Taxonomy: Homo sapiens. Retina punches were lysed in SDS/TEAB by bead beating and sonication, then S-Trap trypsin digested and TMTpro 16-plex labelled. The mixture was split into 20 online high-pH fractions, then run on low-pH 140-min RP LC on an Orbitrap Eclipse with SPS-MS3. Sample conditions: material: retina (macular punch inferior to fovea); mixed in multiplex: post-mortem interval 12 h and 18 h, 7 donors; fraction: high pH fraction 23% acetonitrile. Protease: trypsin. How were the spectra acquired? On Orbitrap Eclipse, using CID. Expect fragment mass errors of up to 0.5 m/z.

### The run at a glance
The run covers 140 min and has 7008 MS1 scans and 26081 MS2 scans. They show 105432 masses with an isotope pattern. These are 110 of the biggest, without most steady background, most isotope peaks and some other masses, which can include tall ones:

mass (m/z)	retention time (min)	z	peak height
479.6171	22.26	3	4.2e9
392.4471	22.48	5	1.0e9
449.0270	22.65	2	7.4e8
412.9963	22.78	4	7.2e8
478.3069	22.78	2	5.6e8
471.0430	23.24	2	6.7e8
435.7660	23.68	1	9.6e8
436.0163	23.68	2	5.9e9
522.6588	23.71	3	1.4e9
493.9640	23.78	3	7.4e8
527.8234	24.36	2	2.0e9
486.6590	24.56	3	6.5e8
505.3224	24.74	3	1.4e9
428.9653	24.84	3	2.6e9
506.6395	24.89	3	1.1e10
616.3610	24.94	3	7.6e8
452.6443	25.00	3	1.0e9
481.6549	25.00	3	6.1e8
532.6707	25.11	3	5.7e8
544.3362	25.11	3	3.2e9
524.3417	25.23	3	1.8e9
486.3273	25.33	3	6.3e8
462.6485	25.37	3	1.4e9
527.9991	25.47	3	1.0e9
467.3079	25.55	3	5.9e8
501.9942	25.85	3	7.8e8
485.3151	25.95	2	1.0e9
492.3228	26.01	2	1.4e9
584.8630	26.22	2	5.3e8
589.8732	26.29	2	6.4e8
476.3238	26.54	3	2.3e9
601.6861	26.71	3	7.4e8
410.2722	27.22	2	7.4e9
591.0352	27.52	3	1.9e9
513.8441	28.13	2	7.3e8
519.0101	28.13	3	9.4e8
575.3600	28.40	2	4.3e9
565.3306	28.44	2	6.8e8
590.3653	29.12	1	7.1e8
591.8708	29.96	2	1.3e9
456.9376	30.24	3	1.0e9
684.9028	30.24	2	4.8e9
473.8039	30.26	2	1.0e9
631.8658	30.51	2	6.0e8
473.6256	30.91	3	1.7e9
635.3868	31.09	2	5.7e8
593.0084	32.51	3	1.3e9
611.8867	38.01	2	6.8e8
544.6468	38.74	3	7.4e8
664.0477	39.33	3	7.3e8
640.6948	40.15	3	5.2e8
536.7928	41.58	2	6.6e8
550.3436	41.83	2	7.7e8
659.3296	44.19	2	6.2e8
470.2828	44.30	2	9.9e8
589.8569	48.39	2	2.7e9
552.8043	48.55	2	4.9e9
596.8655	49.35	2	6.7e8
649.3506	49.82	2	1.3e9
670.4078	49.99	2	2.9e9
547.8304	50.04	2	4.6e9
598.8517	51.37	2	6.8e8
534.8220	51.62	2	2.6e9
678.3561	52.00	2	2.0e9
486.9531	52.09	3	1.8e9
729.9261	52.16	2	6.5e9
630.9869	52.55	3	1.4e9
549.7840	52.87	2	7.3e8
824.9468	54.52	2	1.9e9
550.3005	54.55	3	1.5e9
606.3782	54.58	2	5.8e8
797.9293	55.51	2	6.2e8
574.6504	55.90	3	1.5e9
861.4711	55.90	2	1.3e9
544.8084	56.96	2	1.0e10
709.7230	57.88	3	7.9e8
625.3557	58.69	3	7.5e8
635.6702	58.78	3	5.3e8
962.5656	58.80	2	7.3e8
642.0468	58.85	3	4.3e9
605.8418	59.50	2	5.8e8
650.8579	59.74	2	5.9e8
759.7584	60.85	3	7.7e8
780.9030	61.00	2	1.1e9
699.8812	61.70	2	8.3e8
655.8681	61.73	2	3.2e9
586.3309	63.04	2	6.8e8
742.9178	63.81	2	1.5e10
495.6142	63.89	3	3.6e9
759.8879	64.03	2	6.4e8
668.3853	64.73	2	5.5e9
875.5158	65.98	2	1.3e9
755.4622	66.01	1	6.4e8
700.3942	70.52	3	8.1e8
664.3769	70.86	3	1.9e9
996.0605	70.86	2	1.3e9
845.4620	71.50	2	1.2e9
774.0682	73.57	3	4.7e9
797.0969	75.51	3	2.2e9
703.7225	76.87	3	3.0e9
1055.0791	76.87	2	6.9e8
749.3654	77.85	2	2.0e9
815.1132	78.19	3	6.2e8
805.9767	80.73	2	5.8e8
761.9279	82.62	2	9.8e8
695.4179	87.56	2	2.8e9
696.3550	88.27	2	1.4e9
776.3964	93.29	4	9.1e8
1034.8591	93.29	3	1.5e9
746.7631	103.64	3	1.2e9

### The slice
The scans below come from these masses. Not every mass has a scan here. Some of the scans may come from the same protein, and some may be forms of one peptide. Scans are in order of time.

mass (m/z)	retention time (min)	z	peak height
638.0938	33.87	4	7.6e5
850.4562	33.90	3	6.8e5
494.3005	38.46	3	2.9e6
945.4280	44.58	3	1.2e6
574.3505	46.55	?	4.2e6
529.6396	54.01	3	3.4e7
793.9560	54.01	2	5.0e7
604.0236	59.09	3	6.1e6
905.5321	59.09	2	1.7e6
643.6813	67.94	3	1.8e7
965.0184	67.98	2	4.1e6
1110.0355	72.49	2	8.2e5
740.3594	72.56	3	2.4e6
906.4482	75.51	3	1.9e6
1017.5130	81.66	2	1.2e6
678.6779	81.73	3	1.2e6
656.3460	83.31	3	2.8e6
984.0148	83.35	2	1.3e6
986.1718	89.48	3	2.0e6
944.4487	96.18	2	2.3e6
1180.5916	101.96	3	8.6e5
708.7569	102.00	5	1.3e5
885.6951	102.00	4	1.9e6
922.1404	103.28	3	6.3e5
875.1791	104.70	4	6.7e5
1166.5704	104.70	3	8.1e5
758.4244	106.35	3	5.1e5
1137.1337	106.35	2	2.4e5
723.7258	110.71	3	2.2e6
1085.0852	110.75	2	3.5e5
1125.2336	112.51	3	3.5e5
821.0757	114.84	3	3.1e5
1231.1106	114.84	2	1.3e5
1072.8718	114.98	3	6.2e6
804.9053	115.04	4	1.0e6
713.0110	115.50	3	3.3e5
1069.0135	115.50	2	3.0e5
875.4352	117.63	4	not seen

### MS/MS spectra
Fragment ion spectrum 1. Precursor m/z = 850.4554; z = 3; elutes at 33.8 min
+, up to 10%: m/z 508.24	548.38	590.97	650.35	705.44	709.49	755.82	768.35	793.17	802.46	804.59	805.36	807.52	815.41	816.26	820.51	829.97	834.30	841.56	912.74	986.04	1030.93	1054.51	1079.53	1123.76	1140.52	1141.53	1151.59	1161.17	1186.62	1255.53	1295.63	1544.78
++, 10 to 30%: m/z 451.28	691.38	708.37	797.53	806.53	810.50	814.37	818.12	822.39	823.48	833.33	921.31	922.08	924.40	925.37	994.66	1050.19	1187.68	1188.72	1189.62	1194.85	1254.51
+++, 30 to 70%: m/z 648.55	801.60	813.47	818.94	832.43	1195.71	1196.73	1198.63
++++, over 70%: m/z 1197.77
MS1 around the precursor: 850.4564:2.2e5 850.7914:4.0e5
Top hit: [TMTpro]-SVAGK[TMTpro]EDNTDTDQEK[TMTpro]
Chance of being right: 99%
Marked peaks:
y1 +K[TMTpro]: 451.28
y3 +QE: 708.37
y5 +TD: 924.40
y7 +TD: 1140.52
y8 +N: 1254.51
y12++: 994.66
y14++ +VA: 1079.53
b6++: 590.97
b7 +D: 1295.63
b7++: 648.55
b8++ +N: 705.44
b9++ +T: 755.82
b10++ +D: 813.47
b12++ +TD: 921.31
b14++ +QE: 1050.19
y3-NH3: 691.38
b10-H2O++: 804.59
y3 iso1: 709.49
y5 iso1: 925.37
y8 iso1: 1255.53

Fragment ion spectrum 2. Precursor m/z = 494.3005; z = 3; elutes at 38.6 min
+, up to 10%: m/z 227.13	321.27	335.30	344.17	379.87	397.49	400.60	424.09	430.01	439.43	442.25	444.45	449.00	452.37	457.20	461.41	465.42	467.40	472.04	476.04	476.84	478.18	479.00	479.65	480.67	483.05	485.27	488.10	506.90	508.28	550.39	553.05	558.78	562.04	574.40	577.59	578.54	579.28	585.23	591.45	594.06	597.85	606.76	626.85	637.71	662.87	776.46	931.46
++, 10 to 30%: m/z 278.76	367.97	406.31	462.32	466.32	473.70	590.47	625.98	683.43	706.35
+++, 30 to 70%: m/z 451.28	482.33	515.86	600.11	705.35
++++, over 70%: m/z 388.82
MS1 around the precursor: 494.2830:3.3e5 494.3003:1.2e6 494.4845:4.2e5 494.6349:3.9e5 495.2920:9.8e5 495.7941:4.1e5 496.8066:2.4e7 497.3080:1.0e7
Top hit: [TMTpro]-PTTTPEVK[TMTpro]
Chance of being right: 35%
Marked peaks:
y1 +K[TMTpro]: 451.28
y2 +V: 550.39
y4 +PE: 776.46
y4++: 388.82
y5++ +T: 439.43
b4: 705.35
b6 +PE: 931.46
b6++: 466.32
b7++ +V: 515.86
b2-H2O: 485.27
y1 iso1: 452.37
b4 iso1: 706.35

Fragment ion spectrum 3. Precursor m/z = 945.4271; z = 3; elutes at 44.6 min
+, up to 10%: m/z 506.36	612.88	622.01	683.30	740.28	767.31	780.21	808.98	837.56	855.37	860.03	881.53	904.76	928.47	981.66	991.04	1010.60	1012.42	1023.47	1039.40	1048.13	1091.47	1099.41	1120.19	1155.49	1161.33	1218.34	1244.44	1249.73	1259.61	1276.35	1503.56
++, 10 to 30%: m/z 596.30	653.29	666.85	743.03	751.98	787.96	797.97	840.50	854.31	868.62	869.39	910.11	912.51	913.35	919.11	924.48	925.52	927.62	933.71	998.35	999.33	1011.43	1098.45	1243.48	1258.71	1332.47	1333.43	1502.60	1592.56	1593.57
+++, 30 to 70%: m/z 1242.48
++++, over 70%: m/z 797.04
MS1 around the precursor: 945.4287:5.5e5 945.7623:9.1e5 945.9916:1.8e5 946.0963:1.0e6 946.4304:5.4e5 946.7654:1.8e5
Top hit: [TMTpro]-GGSFGGR[Deamidated]SSGSPYGGGYGSGGGSGGYGSR
Chance of being right: 90%
Marked peaks:
y6: 596.30
y7 +S: 683.30
y8 +G: 740.28
y10 +GG: 854.31
y12 +GS: 998.35
y13 +Y: 1161.33
y14 +G: 1218.34
y16 +GG: 1332.47
y16++: 666.85
y18 +PY: 1592.56
y18++: 797.04
y19++ +S: 840.50
y20++ +G: 868.62
y21++ +S: 912.51
y25++: 1091.47
b4: 653.29
b6 +GG: 767.31
b7 +R[Deamidated]: 924.48
b8 +S: 1011.43
b9 +S: 1098.45
b10 +G: 1155.49
b11 +S: 1242.48
b13 +PY: 1502.60
b13++: 751.98
b15++ +GG: 808.98
b16++ +G: 837.56
b17++ +Y: 919.11
b19++ +GS: 991.04
b21++ +GG: 1048.13
b23++ +GS: 1120.19
b26++ +GGY: 1258.71
y18-H2O++: 787.96
y10 iso1: 855.37
y12 iso1: 999.33
b8 iso1: 1012.42
b9 iso1: 1099.41
b11 iso1: 1243.48
y16 iso1: 1333.43
b13 iso1: 1503.56
y18 iso1: 1593.57

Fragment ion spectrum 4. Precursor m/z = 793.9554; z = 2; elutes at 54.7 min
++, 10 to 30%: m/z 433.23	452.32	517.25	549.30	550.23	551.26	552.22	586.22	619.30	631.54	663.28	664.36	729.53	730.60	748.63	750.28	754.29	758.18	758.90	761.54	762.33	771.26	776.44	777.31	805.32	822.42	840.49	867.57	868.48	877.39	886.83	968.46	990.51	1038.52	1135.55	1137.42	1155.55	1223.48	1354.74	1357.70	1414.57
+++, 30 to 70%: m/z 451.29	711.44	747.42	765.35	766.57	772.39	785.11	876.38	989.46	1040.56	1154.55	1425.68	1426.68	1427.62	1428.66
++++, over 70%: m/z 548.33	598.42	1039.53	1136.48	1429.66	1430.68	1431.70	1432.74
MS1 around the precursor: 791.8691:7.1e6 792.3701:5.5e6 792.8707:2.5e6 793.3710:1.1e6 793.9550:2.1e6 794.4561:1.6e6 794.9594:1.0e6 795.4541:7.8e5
Top hit: [TMTpro]-QDAQELFK[TMTpro]
Chance of being right: 99%
Marked peaks:
y1 +K[TMTpro]: 451.29
y2 +F: 598.42
y3 +L: 711.44
y4 +E: 840.49
y5 +Q: 968.46
y6 +A: 1039.53
y7 +D: 1154.55
b1 +[TMTpro]-Q: 433.23
b2 +D: 548.33
b3 +A: 619.30
b4 +Q: 747.42
b5 +E: 876.38
b6 +L: 989.46
b7 +F: 1136.48
y4-H2O: 822.42
prec-H2O++: 785.11
y1 iso1: 452.32
b2 iso1: 549.30
b5 iso1: 877.39
b6 iso1: 990.51
y6 iso1: 1040.56
b7 iso1: 1137.42
y7 iso1: 1155.55

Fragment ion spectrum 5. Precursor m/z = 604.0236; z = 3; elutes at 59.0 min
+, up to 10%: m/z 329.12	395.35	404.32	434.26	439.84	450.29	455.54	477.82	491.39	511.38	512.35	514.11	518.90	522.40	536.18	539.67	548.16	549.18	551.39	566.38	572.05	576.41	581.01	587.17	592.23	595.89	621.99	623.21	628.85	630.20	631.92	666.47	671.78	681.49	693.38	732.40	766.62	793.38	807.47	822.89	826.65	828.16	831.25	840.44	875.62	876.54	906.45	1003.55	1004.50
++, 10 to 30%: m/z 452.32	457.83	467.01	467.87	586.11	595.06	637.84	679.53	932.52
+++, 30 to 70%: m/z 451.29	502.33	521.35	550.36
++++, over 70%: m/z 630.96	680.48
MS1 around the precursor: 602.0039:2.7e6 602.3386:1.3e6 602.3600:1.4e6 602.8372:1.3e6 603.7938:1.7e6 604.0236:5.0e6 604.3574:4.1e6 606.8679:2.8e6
Top hit: [TMTpro]-ELGQSLAQEVK[TMTpro]
Chance of being right: 99%
Marked peaks:
y1 +K[TMTpro]: 451.29
y2 +V: 550.36
y3 +E: 679.53
y4 +Q: 807.47
y5++ +A: 439.84
b4: 732.40
b6 +SL: 932.52
b6++: 467.01
b7 +A: 1003.55
b7++: 502.33
b9++ +QE: 630.96
b10++ +V: 680.48
y8-H2O++: 595.06
b6-H2O++: 457.83
a3: 576.41
y1 iso1: 452.32
y2 iso1: 551.39
b7 iso1: 1004.50

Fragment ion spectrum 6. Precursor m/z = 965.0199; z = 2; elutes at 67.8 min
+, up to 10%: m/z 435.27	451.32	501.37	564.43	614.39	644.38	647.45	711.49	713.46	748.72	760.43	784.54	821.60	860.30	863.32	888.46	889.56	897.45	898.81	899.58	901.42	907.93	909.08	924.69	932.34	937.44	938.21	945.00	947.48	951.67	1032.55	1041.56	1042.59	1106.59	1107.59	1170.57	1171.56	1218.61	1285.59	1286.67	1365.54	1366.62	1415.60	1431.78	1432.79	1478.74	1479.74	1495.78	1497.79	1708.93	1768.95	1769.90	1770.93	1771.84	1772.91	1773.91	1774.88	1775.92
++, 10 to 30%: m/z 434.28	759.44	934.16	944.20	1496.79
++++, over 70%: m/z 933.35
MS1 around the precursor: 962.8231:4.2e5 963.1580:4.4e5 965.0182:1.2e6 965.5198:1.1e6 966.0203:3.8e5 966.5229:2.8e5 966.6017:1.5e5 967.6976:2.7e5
Top hit: [TMTpro]-EPLDESGWM[Oxidation]IK[TMTpro]
Chance of being right: 90%
Marked peaks:
y1 +K[TMTpro]: 451.32
y2 +I: 564.43
y3 +M[Oxidation]: 711.49
y7: 1170.57
y10 +PLD: 1495.78
b1 +[TMTpro]-E: 434.28
b3 +PL: 644.38
b4 +D: 759.44
b5 +E: 888.46
b7 +SG: 1032.55
b8 +W: 1218.61
a6: 947.48
b1 iso1: 435.27
b4 iso1: 760.43
b5 iso1: 889.56
y7 iso1: 1171.56

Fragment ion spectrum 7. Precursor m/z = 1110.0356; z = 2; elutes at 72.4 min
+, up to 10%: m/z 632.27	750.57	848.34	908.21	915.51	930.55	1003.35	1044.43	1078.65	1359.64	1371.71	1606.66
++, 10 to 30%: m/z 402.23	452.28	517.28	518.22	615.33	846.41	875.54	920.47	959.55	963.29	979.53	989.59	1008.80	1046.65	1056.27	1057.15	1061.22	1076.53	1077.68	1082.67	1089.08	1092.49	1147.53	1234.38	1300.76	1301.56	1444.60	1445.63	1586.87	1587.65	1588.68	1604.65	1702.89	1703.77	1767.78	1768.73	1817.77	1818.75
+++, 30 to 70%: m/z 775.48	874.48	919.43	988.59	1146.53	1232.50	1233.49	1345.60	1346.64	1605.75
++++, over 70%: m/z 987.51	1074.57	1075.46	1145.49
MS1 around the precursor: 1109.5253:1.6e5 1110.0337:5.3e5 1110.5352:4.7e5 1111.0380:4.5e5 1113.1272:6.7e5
Top hit: [TMTpro]-FYC[Carbamidomethyl]VLSPEASEDDLNR
Chance of being right: 99%
Marked peaks:
y3 +LNR: 402.23
y4 +D: 517.28
y5 +D: 632.27
y7 +SE: 848.34
y8 +A: 919.43
y10 +PE: 1145.49
y11 +S: 1232.50
y12 +L: 1345.60
y13 +V: 1444.60
y14 +C[Carbamidomethyl]: 1604.65
y15 +Y: 1767.78
b1 +[TMTpro]-F: 452.28
b2 +Y: 615.33
b3 +C[Carbamidomethyl]: 775.48
b4 +V: 874.48
b5 +L: 987.51
b6 +S: 1074.57
b8 +PE: 1300.76
b9 +A: 1371.71
b12 +SED: 1702.89
b13 +D: 1817.77
a4: 846.41
a5: 959.55
a6: 1046.65
y14-NH3 or b11: 1587.65
b4 iso1: 875.54
y8 iso1: 920.47
b5 iso1: 988.59
y10 iso1: 1146.53
y11 iso1: 1233.49
b8 iso1: 1301.56
y12 iso1: 1346.64
y13 iso1: 1445.63

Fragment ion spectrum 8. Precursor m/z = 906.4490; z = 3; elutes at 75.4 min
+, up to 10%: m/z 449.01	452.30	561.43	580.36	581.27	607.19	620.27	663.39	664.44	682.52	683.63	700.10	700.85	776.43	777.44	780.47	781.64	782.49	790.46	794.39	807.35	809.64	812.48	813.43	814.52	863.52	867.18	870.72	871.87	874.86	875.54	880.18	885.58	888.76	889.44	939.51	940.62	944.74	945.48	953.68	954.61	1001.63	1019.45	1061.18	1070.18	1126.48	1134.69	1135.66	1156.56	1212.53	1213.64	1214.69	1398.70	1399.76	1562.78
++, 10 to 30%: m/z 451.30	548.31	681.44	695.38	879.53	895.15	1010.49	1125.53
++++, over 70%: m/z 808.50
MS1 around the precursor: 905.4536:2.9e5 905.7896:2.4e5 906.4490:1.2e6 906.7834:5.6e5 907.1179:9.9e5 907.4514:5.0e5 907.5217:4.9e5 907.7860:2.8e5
Top hit: [TMTpro]-DSLGVYC[Carbamidomethyl]IDAYNETMTEK[TMTpro]
Chance of being right: 99%
Marked peaks:
y1 +K[TMTpro]: 451.30
y2 +E: 580.36
y3 +T: 681.44
y4 +M: 812.48
y7 +NET: 1156.56
b3 +[TMTpro]-DSL: 620.27
b5 +GV: 776.43
b6 +Y: 939.51
b8 +C[Carbamidomethyl]I: 1212.53
b10 +DA: 1398.70
y3-H2O: 663.39
y4-H2O: 794.39
y1 iso1: 452.30
y2 iso1: 581.27
y3 iso1: 682.52
b5 iso1: 777.44
y4 iso1: 813.43

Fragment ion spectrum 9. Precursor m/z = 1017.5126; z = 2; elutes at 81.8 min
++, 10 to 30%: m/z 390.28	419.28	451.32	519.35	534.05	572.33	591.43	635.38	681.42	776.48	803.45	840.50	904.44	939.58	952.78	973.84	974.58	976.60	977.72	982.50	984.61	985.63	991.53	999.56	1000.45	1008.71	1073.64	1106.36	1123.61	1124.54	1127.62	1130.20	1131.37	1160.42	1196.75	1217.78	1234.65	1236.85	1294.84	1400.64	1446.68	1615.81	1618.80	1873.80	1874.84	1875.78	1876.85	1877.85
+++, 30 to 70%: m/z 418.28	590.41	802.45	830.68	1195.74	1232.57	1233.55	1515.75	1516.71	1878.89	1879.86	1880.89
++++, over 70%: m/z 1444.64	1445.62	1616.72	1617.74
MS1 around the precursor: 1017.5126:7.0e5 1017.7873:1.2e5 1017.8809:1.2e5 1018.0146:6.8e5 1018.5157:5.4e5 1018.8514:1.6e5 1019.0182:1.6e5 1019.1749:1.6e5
Top hit: [TMTpro]-LTAPDYSAFETDIMR
Chance of being right: 99%
Marked peaks:
y3 +IMR: 419.28
y5 +TD: 635.38
y8 +AFE: 982.50
y10 +YS: 1232.57
y12 +PD: 1444.64
y13 +A: 1515.75
y14 +T: 1616.72
b1 +[TMTpro]-L: 418.28
b2 +T: 519.35
b3 +A: 590.41
b5 +PD: 802.45
b8 +YSA: 1123.61
b12: 1615.81
b3-H2O: 572.33
a1: 390.28
prec-H2O++: 1008.71
b3 iso1: 591.43
b5 iso1: 803.45
b8 iso1: 1124.54
y10 iso1: 1233.55
y14 iso1: 1617.74

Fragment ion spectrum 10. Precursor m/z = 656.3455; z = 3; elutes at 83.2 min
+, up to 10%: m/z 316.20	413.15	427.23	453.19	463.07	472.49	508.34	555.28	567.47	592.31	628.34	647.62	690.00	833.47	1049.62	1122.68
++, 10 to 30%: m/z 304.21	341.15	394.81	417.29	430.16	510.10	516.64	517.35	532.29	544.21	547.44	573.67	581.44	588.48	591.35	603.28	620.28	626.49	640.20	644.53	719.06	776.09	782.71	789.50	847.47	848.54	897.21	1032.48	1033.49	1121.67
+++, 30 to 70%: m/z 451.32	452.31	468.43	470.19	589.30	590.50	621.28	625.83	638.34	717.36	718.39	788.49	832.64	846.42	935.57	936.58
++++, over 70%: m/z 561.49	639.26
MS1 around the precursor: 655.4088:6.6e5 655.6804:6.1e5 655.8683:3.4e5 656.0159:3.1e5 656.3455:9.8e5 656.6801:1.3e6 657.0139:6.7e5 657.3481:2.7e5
Top hit: [TMTpro]-LVAAEFWEQGDLER
Chance of being right: 99%
Marked peaks:
y2 +ER: 304.21
y3 +L: 417.29
y4 +D: 532.29
y5 +G: 589.30
y6 +Q: 717.36
y7 +E: 846.42
y8 +W: 1032.48
y8++: 516.64
y9++ +F: 590.50
b2 +[TMTpro]-LV: 517.35
b3 +A: 588.48
b5 +AE: 788.49
b6 +F: 935.57
b7 +W: 1121.67
b7++: 561.49
b8++ +E: 625.83
b9++ +Q: 690.00
b11++ +GD: 776.09
b12++ +L: 832.64
b13++ +E: 897.21
y9-H2O++: 581.44
b5 iso1: 789.50
y7 iso1: 847.47
b6 iso1: 936.58
y8 iso1: 1033.49
b7 iso1: 1122.68

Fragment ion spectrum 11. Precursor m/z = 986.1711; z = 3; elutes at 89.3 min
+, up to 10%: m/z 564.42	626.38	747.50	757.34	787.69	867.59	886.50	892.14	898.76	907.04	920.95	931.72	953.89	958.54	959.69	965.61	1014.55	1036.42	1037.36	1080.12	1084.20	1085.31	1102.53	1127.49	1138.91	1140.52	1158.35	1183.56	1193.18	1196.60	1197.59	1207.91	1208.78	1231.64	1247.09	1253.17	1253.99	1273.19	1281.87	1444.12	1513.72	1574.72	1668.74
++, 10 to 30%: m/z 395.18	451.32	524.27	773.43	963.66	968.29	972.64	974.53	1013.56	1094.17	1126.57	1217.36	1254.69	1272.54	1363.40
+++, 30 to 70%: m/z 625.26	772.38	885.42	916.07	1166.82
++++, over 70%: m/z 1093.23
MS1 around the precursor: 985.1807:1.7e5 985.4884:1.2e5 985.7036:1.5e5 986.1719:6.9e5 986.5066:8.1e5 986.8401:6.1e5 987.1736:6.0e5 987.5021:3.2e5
Top hit: [TMTpro]-NLSQNIQEDDLQQLQLFTEYGR
Chance of being right: 99%
Marked peaks:
y3 +YGR: 395.18
y4 +E: 524.27
y5 +T: 625.26
y6 +F: 772.38
y7 +L: 885.42
y8 +Q: 1013.56
y9 +L: 1126.57
y10 +Q: 1254.69
b4: 747.50
b6 +NI: 974.53
b7 +Q: 1102.53
b8 +E: 1231.64
b11 +DDL: 1574.72
b11++: 787.69
b13++ +QQ: 916.07
b14++ +L: 972.64
b15++ +Q: 1036.42
b16++ +L: 1093.23
b17++ +F: 1166.82
b18++ +T: 1217.36
b19++ +E: 1281.87
b20++ +Y: 1363.40
b13-H2O++: 907.04
b14-H2O++: 963.66
b16-H2O++: 1084.20
b19-H2O++: 1272.54
y5 iso1: 626.38
y6 iso1: 773.43
y7 iso1: 886.50
y8 iso1: 1014.55
y9 iso1: 1127.49

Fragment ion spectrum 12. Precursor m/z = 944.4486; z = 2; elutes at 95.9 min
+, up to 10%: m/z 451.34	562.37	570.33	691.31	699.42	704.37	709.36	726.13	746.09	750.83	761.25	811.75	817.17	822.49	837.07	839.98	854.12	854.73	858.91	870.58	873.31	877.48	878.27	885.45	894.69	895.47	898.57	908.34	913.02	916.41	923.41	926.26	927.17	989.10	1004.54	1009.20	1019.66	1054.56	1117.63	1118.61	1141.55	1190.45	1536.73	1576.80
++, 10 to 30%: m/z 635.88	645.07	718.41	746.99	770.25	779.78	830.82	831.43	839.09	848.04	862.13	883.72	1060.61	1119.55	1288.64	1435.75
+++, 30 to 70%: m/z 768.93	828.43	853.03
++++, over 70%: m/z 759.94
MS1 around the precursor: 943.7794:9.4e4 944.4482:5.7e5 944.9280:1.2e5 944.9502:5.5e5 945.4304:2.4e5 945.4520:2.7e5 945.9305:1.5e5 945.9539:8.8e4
Top hit: [TMTpro]-QHEEPESFFTWF
Chance of being right: 99%
Marked peaks:
y8: 1060.61
b2 +[TMTpro]-QH: 570.33
b3 +E: 699.42
b4 +E: 828.43
b6 +PE: 1054.56
b7 +S: 1141.55
b8 +F: 1288.64
b8++: 645.07
b9 +F: 1435.75
b9++: 718.41
b10 +T: 1536.73
b10++: 768.93
b11++ +W: 862.13
b5-NH3: 908.34
b10-H2O++: 759.94
b11-H2O++: 853.03

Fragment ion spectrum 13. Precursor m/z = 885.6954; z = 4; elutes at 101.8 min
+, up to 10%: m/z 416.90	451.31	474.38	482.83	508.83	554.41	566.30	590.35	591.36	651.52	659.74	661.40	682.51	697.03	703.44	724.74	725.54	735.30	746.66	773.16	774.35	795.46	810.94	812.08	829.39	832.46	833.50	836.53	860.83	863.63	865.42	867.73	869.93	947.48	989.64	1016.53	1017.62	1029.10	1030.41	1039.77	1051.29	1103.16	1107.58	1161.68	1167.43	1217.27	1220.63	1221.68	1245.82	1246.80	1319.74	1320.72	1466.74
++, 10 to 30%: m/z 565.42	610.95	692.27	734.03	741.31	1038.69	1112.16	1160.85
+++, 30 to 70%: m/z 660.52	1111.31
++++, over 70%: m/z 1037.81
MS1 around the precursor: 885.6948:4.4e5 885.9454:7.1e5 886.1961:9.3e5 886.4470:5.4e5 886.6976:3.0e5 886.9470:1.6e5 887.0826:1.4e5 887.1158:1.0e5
Top hit: [TMTpro]-DAVLEDC[Carbamidomethyl]LVM[Oxidation]PDQEIVFPLDMGIVGHVAH
Chance of being right: 95%
Marked peaks:
y19++: 1037.81
y19+++: 692.27
y20++ +M[Oxidation]: 1111.31
y20+++: 741.31
y21++ +V: 1160.85
y21+++: 774.35
y22++ +L: 1217.27
b3 +[TMTpro]-DAV: 590.35
b4 +L: 703.44
b5 +E: 832.46
b6 +D: 947.48
b7 +C[Carbamidomethyl]: 1107.58
b8 +L: 1220.63
b8++: 610.95
b9 +V: 1319.74
b9++: 660.52
b10 +M[Oxidation]: 1466.74
b10++: 734.03
b3 iso1: 591.36
b5 iso1: 833.50
b8 iso1: 1221.68
b9 iso1: 1320.72

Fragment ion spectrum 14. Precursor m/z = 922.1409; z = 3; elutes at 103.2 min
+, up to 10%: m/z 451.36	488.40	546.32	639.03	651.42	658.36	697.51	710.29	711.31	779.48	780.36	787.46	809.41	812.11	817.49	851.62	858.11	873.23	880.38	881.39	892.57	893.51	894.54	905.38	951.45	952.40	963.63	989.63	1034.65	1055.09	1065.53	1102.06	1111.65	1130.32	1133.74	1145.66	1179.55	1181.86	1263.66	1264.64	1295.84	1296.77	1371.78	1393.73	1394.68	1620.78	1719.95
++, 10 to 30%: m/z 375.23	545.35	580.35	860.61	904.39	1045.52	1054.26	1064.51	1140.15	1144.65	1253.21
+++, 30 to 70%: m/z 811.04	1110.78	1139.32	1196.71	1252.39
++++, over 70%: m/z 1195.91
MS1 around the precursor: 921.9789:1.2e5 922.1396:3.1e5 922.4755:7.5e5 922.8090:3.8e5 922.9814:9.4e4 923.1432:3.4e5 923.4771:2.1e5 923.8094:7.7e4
Top hit: [TMTpro]-TYTM[Oxidation]GTGFDVNIVEEELGIISR
Chance of being right: 90%
Marked peaks:
y3 +ISR: 375.23
y4 +I: 488.40
y5 +G: 545.35
y6 +L: 658.36
y7 +E: 787.46
y9 +EE: 1045.52
y10 +V: 1144.65
y12 +NI: 1371.78
b4: 817.49
b8: 1179.55
b10 +DV: 1393.73
b12 +NI: 1620.78
b12++: 811.04
b13 +V: 1719.95
b13++: 860.61
b15++ +EE: 989.63
b16++ +E: 1054.26
b17++ +L: 1110.78
b18++ +G: 1139.32
b19++ +I: 1195.91
b20++ +I: 1252.39
b21++ +S: 1295.84
y15-H2O++: 858.11
b13-H2O++: 851.62
b18-H2O++: 1130.32
y5 iso1: 546.32
y10 iso1: 1145.66
b10 iso1: 1394.68

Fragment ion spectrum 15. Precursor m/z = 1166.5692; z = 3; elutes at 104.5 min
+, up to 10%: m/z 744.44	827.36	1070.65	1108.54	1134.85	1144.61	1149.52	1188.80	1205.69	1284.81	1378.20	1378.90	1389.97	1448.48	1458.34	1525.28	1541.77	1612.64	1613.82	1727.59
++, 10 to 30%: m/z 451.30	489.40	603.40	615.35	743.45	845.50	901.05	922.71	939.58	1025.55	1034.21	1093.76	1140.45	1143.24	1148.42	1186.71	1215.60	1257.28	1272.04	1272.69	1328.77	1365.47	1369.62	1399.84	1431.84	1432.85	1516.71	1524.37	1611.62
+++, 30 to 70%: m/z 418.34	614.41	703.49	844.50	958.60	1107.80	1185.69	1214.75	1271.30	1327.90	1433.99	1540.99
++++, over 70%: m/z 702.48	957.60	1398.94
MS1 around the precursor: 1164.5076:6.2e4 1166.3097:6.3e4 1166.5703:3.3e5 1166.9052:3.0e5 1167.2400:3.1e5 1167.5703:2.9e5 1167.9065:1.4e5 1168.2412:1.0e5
Top hit: [TMTpro]-IANVPNTEEDEHFC[Trioxidation]DFVDILTEYK[TMTpro]
Chance of being right: 85%
Marked peaks:
y1 +K[TMTpro]: 451.30
y2 +Y: 614.41
y3 +E: 743.45
y4 +T: 844.50
y5 +L: 957.60
y6 +I: 1070.65
y7 +D: 1185.69
y8 +V: 1284.81
y9 +F: 1431.84
y20++: 1398.94
y21++ +V: 1448.48
y23++ +AN: 1540.99
b1 +[TMTpro]-I: 418.34
b2 +A: 489.40
b3 +N: 603.40
b4 +V: 702.48
b9: 1272.69
b11 +DE: 1516.71
b12++ +H: 827.36
b13++ +F: 901.05
b15++ +C[Trioxidation]D: 1034.21
b16++ +F: 1107.80
b18++ +VD: 1214.75
b19++ +I: 1271.30
b20++ +L: 1327.90
b21++ +T: 1378.20
b23++ +EY: 1524.37
y5-H2O: 939.58
b18-H2O++: 1205.69
y2 iso1: 615.35
b4 iso1: 703.49
y3 iso1: 744.44
y4 iso1: 845.50
y5 iso1: 958.60
y7 iso1: 1186.71
y9 iso1: 1432.85

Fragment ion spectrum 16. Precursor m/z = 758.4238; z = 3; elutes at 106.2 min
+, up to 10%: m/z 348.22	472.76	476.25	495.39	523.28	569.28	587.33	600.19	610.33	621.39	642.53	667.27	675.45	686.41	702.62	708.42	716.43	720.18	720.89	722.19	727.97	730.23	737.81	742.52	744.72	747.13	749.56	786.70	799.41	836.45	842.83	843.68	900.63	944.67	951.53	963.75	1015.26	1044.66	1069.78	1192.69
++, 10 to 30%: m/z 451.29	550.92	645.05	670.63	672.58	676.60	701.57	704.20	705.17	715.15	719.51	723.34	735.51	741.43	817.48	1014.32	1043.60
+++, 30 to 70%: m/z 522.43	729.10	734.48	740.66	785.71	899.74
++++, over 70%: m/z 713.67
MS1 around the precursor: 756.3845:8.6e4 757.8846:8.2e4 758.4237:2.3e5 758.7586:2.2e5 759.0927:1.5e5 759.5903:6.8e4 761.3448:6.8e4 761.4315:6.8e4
Top hit: [TMTpro]-SGATIPLVGQDIIDLQTEV
Chance of being right: 90%
Marked peaks:
y3 +TEV: 348.22
y4 +Q: 476.25
y6 +DL: 704.20
y7 +I: 817.48
b4: 621.39
b5 +I: 734.48
b7 +PL: 944.67
b8 +V: 1043.60
b8++: 522.43
b9++ +G: 550.92
b11++ +QD: 672.58
b12++ +I: 729.10
b13++ +I: 785.71
b15++ +DL: 899.74
b16++ +Q: 963.75
b17++ +T: 1014.32
y6-H2O: 686.41
y7-H2O: 799.41
b5-H2O: 716.43
b5 iso1: 735.51
b8 iso1: 1044.66

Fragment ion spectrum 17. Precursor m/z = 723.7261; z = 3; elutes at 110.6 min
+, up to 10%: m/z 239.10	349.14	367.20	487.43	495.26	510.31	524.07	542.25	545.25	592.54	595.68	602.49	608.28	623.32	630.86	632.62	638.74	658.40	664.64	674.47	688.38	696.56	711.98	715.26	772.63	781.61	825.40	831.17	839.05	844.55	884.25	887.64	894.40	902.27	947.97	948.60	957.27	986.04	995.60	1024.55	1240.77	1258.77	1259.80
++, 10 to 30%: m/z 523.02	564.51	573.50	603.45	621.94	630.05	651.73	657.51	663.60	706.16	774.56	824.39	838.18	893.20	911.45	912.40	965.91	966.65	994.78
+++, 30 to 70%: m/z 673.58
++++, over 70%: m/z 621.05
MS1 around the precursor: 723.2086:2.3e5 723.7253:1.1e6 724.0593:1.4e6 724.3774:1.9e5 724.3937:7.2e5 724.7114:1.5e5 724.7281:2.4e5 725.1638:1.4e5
Top hit: [TMTpro]-LLALEEATLSTDLQQGY
Chance of being right: 90%
Marked peaks:
y2 +GY: 239.10
y3 +Q: 367.20
y4 +Q: 495.26
y5 +L: 608.28
y7 +TD: 824.39
y8 +S: 911.45
y9 +L: 1024.55
b3 +[TMTpro]-LLA: 602.49
b5 +LE: 844.55
b7++ +EA: 523.02
b8++ +T: 573.50
b9 +L: 1258.77
b9++: 630.05
b10++ +S: 673.58
b12++ +TD: 781.61
b13++ +L: 838.18
b15++ +QQ: 965.91
b16++ +G: 994.78
y3-H2O: 349.14
y6-NH3: 706.16
b8-H2O++: 564.51
b9-H2O: 1240.77
b9-H2O++: 621.05
b14-H2O++: 893.20
y7 iso1: 825.40
y8 iso1: 912.40
b9 iso1: 1259.80

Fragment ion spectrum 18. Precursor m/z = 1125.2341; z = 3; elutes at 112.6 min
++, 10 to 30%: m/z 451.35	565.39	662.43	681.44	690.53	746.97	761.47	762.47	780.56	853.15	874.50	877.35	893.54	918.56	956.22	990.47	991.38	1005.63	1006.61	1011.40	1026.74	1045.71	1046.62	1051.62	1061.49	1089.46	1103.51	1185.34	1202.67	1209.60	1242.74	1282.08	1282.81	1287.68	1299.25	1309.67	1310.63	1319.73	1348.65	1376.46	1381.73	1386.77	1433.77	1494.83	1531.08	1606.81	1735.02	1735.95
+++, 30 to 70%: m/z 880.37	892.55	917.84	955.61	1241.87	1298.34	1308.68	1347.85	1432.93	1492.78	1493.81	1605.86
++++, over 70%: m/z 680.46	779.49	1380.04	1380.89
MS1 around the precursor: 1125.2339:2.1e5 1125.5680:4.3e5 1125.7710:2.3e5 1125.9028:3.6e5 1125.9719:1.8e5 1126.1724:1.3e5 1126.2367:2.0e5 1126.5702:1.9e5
Top hit: [TMTpro]-IC[Carbamidomethyl]QDC[Carbamidomethyl]DLVALLEDDSGMELLVN[Deamidated]NK[TMTpro]
Chance of being right: 90%
Competing matches: [TMTpro]-IC[Carbamidomethyl]QDC[Carbamidomethyl]DLVALLEDDSGMELLVNN[Deamidated]K[TMTpro] (confidence 10%)
Positional isomers that this scan does not fully resolve.
Marked peaks under the best match:
y1 +K[TMTpro]: 451.35
y2 +N: 565.39
y3 +N[Deamidated]: 680.46
y4 +V: 779.49
y5 +L: 892.55
y6 +L: 1005.63
b7: 1209.60
b8 +V: 1308.68
b9++ +A: 690.53
b10 +L: 1492.78
b11 +L: 1605.86
b12 +E: 1735.02
b15++ +DDS: 1026.74
b18++ +GME: 1185.34
b19++ +L: 1241.87
b20++ +L: 1298.34
b21++ +V: 1347.85
y3-H2O: 662.43
y4-H2O: 761.47
y5-H2O: 874.50
y3 iso1: 681.44
y4 iso1: 780.56
y5 iso1: 893.54
y6 iso1: 1006.61
b8 iso1: 1309.67
b10 iso1: 1493.81
b11 iso1: 1606.81
b12 iso1: 1735.95

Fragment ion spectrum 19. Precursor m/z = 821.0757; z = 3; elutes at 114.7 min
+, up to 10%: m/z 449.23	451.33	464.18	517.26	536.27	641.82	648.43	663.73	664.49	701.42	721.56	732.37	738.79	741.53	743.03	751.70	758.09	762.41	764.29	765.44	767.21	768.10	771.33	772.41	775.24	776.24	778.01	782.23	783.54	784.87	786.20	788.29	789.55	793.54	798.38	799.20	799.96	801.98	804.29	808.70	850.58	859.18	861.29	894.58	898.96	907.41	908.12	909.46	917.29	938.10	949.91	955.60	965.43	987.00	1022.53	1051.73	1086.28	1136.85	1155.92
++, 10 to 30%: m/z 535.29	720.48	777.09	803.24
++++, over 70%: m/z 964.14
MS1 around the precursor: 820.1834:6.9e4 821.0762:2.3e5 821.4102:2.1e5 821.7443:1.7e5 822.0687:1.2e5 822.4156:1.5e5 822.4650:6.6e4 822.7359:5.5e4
Top hit: [TMTpro]-FVESDADEELLFNIPFTGN
Chance of being right: 90%
Marked peaks:
y5: 535.29
y6 +I: 648.43
y7 +N: 762.41
y8 +F: 909.46
y9 +L: 1022.53
b10++: 720.48
b11++ +L: 777.09
b12++ +F: 850.58
b14++ +NI: 964.14
b17++ +PFT: 1136.85
y5 iso1: 536.27

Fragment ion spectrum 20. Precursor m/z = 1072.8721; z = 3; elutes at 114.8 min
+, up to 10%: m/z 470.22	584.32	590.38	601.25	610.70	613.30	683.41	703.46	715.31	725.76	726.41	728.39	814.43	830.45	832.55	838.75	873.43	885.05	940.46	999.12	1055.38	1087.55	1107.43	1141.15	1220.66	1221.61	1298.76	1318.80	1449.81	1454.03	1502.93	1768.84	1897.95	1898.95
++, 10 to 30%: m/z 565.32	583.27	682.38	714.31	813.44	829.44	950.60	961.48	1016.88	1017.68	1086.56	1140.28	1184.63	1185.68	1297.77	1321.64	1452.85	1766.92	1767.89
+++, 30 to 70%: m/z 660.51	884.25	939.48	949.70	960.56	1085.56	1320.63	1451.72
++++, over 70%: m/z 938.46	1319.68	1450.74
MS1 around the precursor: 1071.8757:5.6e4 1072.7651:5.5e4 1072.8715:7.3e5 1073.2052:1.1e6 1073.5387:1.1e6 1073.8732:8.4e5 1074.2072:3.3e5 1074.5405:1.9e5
Compared with scan 13, the neutral mass is about 323.16 Da lighter. The peaks in common include that scan's b3, b4, b5, b7, b8, b9 and b9++. Moved by the same mass, divided by the ion's charge: that scan's y20++ to 949.70 (y17++ here), y21++ to 999.12 (y18++ here).
Top hit: [TMTpro]-DAVLEDC[Carbamidomethyl]LVMPDQEIVFPLDMGIVGH
Chance of being right: 99%
Marked peaks:
y6: 613.30
y7 +D: 728.39
y9 +PL: 938.46
y9++: 470.22
y10 +F: 1085.56
y11 +V: 1184.63
y12 +I: 1297.77
y13++ +E: 714.31
y16 +PDQ: 1766.92
y16++: 884.25
y17 +M: 1897.95
y17++: 949.70
y18++ +V: 999.12
b3 +[TMTpro]-DAV: 590.38
b4 +L: 703.46
b5 +E: 832.55
b7 +DC[Carbamidomethyl]: 1107.43
b8 +L: 1220.66
b9 +V: 1319.68
b9++: 660.51
b10 +M: 1450.74
b14++: 960.56
b15++ +I: 1016.88
b17++ +VF: 1140.28
b24++: 1502.93
y9 iso1: 939.48
y10 iso1: 1086.56
y11 iso1: 1185.68
b8 iso1: 1221.61
y12 iso1: 1298.76
b9 iso1: 1320.63
b10 iso1: 1451.72
y16 iso1: 1767.89
y17 iso1: 1898.95

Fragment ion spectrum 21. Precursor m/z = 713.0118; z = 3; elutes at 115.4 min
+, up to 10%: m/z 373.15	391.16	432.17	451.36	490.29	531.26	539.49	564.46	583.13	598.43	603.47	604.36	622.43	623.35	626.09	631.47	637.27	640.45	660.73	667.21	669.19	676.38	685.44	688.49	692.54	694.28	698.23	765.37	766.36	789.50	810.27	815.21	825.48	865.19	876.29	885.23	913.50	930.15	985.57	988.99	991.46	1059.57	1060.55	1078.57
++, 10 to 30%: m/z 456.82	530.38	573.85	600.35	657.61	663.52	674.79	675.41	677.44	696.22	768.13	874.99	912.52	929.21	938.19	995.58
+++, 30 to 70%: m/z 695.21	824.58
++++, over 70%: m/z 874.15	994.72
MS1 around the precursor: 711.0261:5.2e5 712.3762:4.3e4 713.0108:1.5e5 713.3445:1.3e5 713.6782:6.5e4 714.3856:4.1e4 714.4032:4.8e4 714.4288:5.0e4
Top hit: [TMTpro]-AMEEFFSDSGELVQIM
Chance of being right: 90%
Marked peaks:
y3 +QIM: 391.16
y4 +V: 490.29
y5 +L: 603.47
y7 +GE: 789.50
y9 +DS: 991.46
y10 +S: 1078.57
b4: 765.37
b5 +F: 912.52
b6 +F: 1059.57
b8++ +SD: 631.47
b9++ +S: 674.79
b11++ +GE: 768.13
b12++ +L: 824.58
b13++ +V: 874.15
b14++ +Q: 938.19
b15++ +I: 994.72
b14-H2O++: 929.21
b5 iso1: 913.50

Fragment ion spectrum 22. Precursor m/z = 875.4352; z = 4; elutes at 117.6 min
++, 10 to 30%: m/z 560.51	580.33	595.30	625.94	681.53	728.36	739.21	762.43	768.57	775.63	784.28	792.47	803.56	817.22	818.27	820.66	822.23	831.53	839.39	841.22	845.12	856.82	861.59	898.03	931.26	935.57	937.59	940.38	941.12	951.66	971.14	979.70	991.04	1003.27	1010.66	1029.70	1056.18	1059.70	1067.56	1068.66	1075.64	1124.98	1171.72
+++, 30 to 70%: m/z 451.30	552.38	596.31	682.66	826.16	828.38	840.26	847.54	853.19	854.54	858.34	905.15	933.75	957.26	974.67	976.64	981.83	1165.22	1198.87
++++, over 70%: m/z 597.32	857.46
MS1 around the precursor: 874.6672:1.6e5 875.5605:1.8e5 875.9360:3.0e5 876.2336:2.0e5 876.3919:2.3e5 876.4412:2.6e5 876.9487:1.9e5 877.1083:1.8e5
Top hit: [TMTpro]-LIDETQDMLLEM[Oxidation]LEDMTTGTESETK[TMTpro] with an M+1 precursor
Chance of being right: 60%
Competing matches: [TMTpro]-LIDETQDMLLEMLEDM[Oxidation]TTGTESETK[TMTpro] with an M+1 precursor (confidence 25%)
Positional isomers that this scan does not fully resolve.
Marked peaks under the best match:
y1 +K[TMTpro]: 451.30
y2 +T: 552.38
y3 +E: 681.53
y4 +S: 768.57
y12++: 817.22
y17++: 1124.98
b4: 775.63
b13++: 933.75
b17++: 1171.72

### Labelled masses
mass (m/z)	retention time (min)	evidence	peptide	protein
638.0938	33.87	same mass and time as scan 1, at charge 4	[TMTpro]-SVAGK[TMTpro]EDNTDTDQEK[TMTpro]	KIF21A
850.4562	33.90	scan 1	[TMTpro]-SVAGK[TMTpro]EDNTDTDQEK[TMTpro]	KIF21A
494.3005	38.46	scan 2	[TMTpro]-PTTTPEVK[TMTpro] (only a guess)	-
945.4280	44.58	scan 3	[TMTpro]-GGSFGGR[Deamidated]SSGSPYGGGYGSGGGSGGYGSR	HNRNPA3
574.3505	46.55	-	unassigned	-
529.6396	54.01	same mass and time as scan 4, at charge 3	[TMTpro]-QDAQELFK[TMTpro]	CRNKL1
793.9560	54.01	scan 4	[TMTpro]-QDAQELFK[TMTpro]	CRNKL1
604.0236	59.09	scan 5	[TMTpro]-ELGQSLAQEVK[TMTpro]	AARS2
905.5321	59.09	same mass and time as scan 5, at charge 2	[TMTpro]-ELGQSLAQEVK[TMTpro]	AARS2
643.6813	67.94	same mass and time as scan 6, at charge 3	[TMTpro]-EPLDESGWM[Oxidation]IK[TMTpro]	PDE6A
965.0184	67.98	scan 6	[TMTpro]-EPLDESGWM[Oxidation]IK[TMTpro]	PDE6A
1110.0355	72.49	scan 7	[TMTpro]-FYC[Carbamidomethyl]VLSPEASEDDLNR	UBR4
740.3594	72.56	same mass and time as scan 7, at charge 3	[TMTpro]-FYC[Carbamidomethyl]VLSPEASEDDLNR	UBR4
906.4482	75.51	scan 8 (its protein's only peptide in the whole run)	[TMTpro]-DSLGVYC[Carbamidomethyl]IDAYNETMTEK[TMTpro]	TCAF1 (rests on one peptide)
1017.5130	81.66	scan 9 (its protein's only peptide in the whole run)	[TMTpro]-LTAPDYSAFETDIMR	BCAS2 (rests on one peptide)
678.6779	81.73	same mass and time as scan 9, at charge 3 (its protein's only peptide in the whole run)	[TMTpro]-LTAPDYSAFETDIMR	BCAS2 (rests on one peptide)
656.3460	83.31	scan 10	[TMTpro]-LVAAEFWEQGDLER	PDE6A (or a close relative)
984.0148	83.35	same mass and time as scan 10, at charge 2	[TMTpro]-LVAAEFWEQGDLER	PDE6A (or a close relative)
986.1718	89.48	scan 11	[TMTpro]-NLSQNIQEDDLQQLQLFTEYGR	ATL3
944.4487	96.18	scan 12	[TMTpro]-QHEEPESFFTWF	SET (or a close relative)
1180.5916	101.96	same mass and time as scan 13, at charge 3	[TMTpro]-DAVLEDC[Carbamidomethyl]LVM[Oxidation]PDQEIVFPLDMGIVGHVAH	PDE6A
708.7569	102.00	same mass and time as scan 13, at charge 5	[TMTpro]-DAVLEDC[Carbamidomethyl]LVM[Oxidation]PDQEIVFPLDMGIVGHVAH	PDE6A
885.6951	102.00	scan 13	[TMTpro]-DAVLEDC[Carbamidomethyl]LVM[Oxidation]PDQEIVFPLDMGIVGHVAH	PDE6A
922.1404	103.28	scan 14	[TMTpro]-TYTM[Oxidation]GTGFDVNIVEEELGIISR	KIF21A
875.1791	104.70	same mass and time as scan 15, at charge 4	[TMTpro]-IANVPNTEEDEHFC[Trioxidation]DFVDILTEYK[TMTpro]	PDE6A
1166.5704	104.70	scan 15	[TMTpro]-IANVPNTEEDEHFC[Trioxidation]DFVDILTEYK[TMTpro]	PDE6A
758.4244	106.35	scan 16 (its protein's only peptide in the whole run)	[TMTpro]-SGATIPLVGQDIIDLQTEV	ADGRB1 (rests on one peptide)
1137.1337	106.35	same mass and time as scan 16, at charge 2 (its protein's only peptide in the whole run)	[TMTpro]-SGATIPLVGQDIIDLQTEV	ADGRB1 (rests on one peptide)
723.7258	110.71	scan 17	[TMTpro]-LLALEEATLSTDLQQGY	UBR4
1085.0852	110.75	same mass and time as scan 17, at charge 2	[TMTpro]-LLALEEATLSTDLQQGY	UBR4
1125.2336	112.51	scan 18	[TMTpro]-IC[Carbamidomethyl]QDC[Carbamidomethyl]DLVALLEDDSGMELLVN[Deamidated]NK[TMTpro] (site uncertain)	UBR4
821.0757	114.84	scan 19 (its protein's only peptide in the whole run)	[TMTpro]-FVESDADEELLFNIPFTGN	PITHD1 (rests on one peptide)
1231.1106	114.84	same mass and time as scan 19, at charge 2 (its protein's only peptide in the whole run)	[TMTpro]-FVESDADEELLFNIPFTGN	PITHD1 (rests on one peptide)
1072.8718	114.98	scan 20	[TMTpro]-DAVLEDC[Carbamidomethyl]LVMPDQEIVFPLDMGIVGH	PDE6A
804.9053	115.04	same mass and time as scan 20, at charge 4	[TMTpro]-DAVLEDC[Carbamidomethyl]LVMPDQEIVFPLDMGIVGH	PDE6A
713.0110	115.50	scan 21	[TMTpro]-AMEEFFSDSGELVQIM	UBR4
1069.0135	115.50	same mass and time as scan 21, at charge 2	[TMTpro]-AMEEFFSDSGELVQIM	UBR4
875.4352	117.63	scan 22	[TMTpro]-LIDETQDMLLEM[Oxidation]LEDMTTGTESETK[TMTpro] with an M+1 precursor (site uncertain)	UBR4

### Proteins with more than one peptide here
- Scans 1 and 14: 2 peptides of Kinesin-like protein KIF21A (KIF21A, Q7Z4S6). These scans cover residues 95-116 and 571-585 of its 1674 residues.
- Scans 6, 10, 13, 15 and 20: 5 peptides of Rod cGMP-specific 3',5'-cyclic phosphodiesterase subunit alpha (PDE6A, P16499). These scans cover residues 118-146, 150-173, 373-383 and 737-750 of its 860 residues. 1 of the peptides could also come from a close relative.
- Scans 7, 17, 18, 21 and 22: 5 peptides of E3 ubiquitin-protein ligase UBR4 (UBR4, Q5T4S7). These scans cover residues 932-947, 1396-1411, 4220-4236, 4283-4307 and 4390-4413 of its 5183 residues.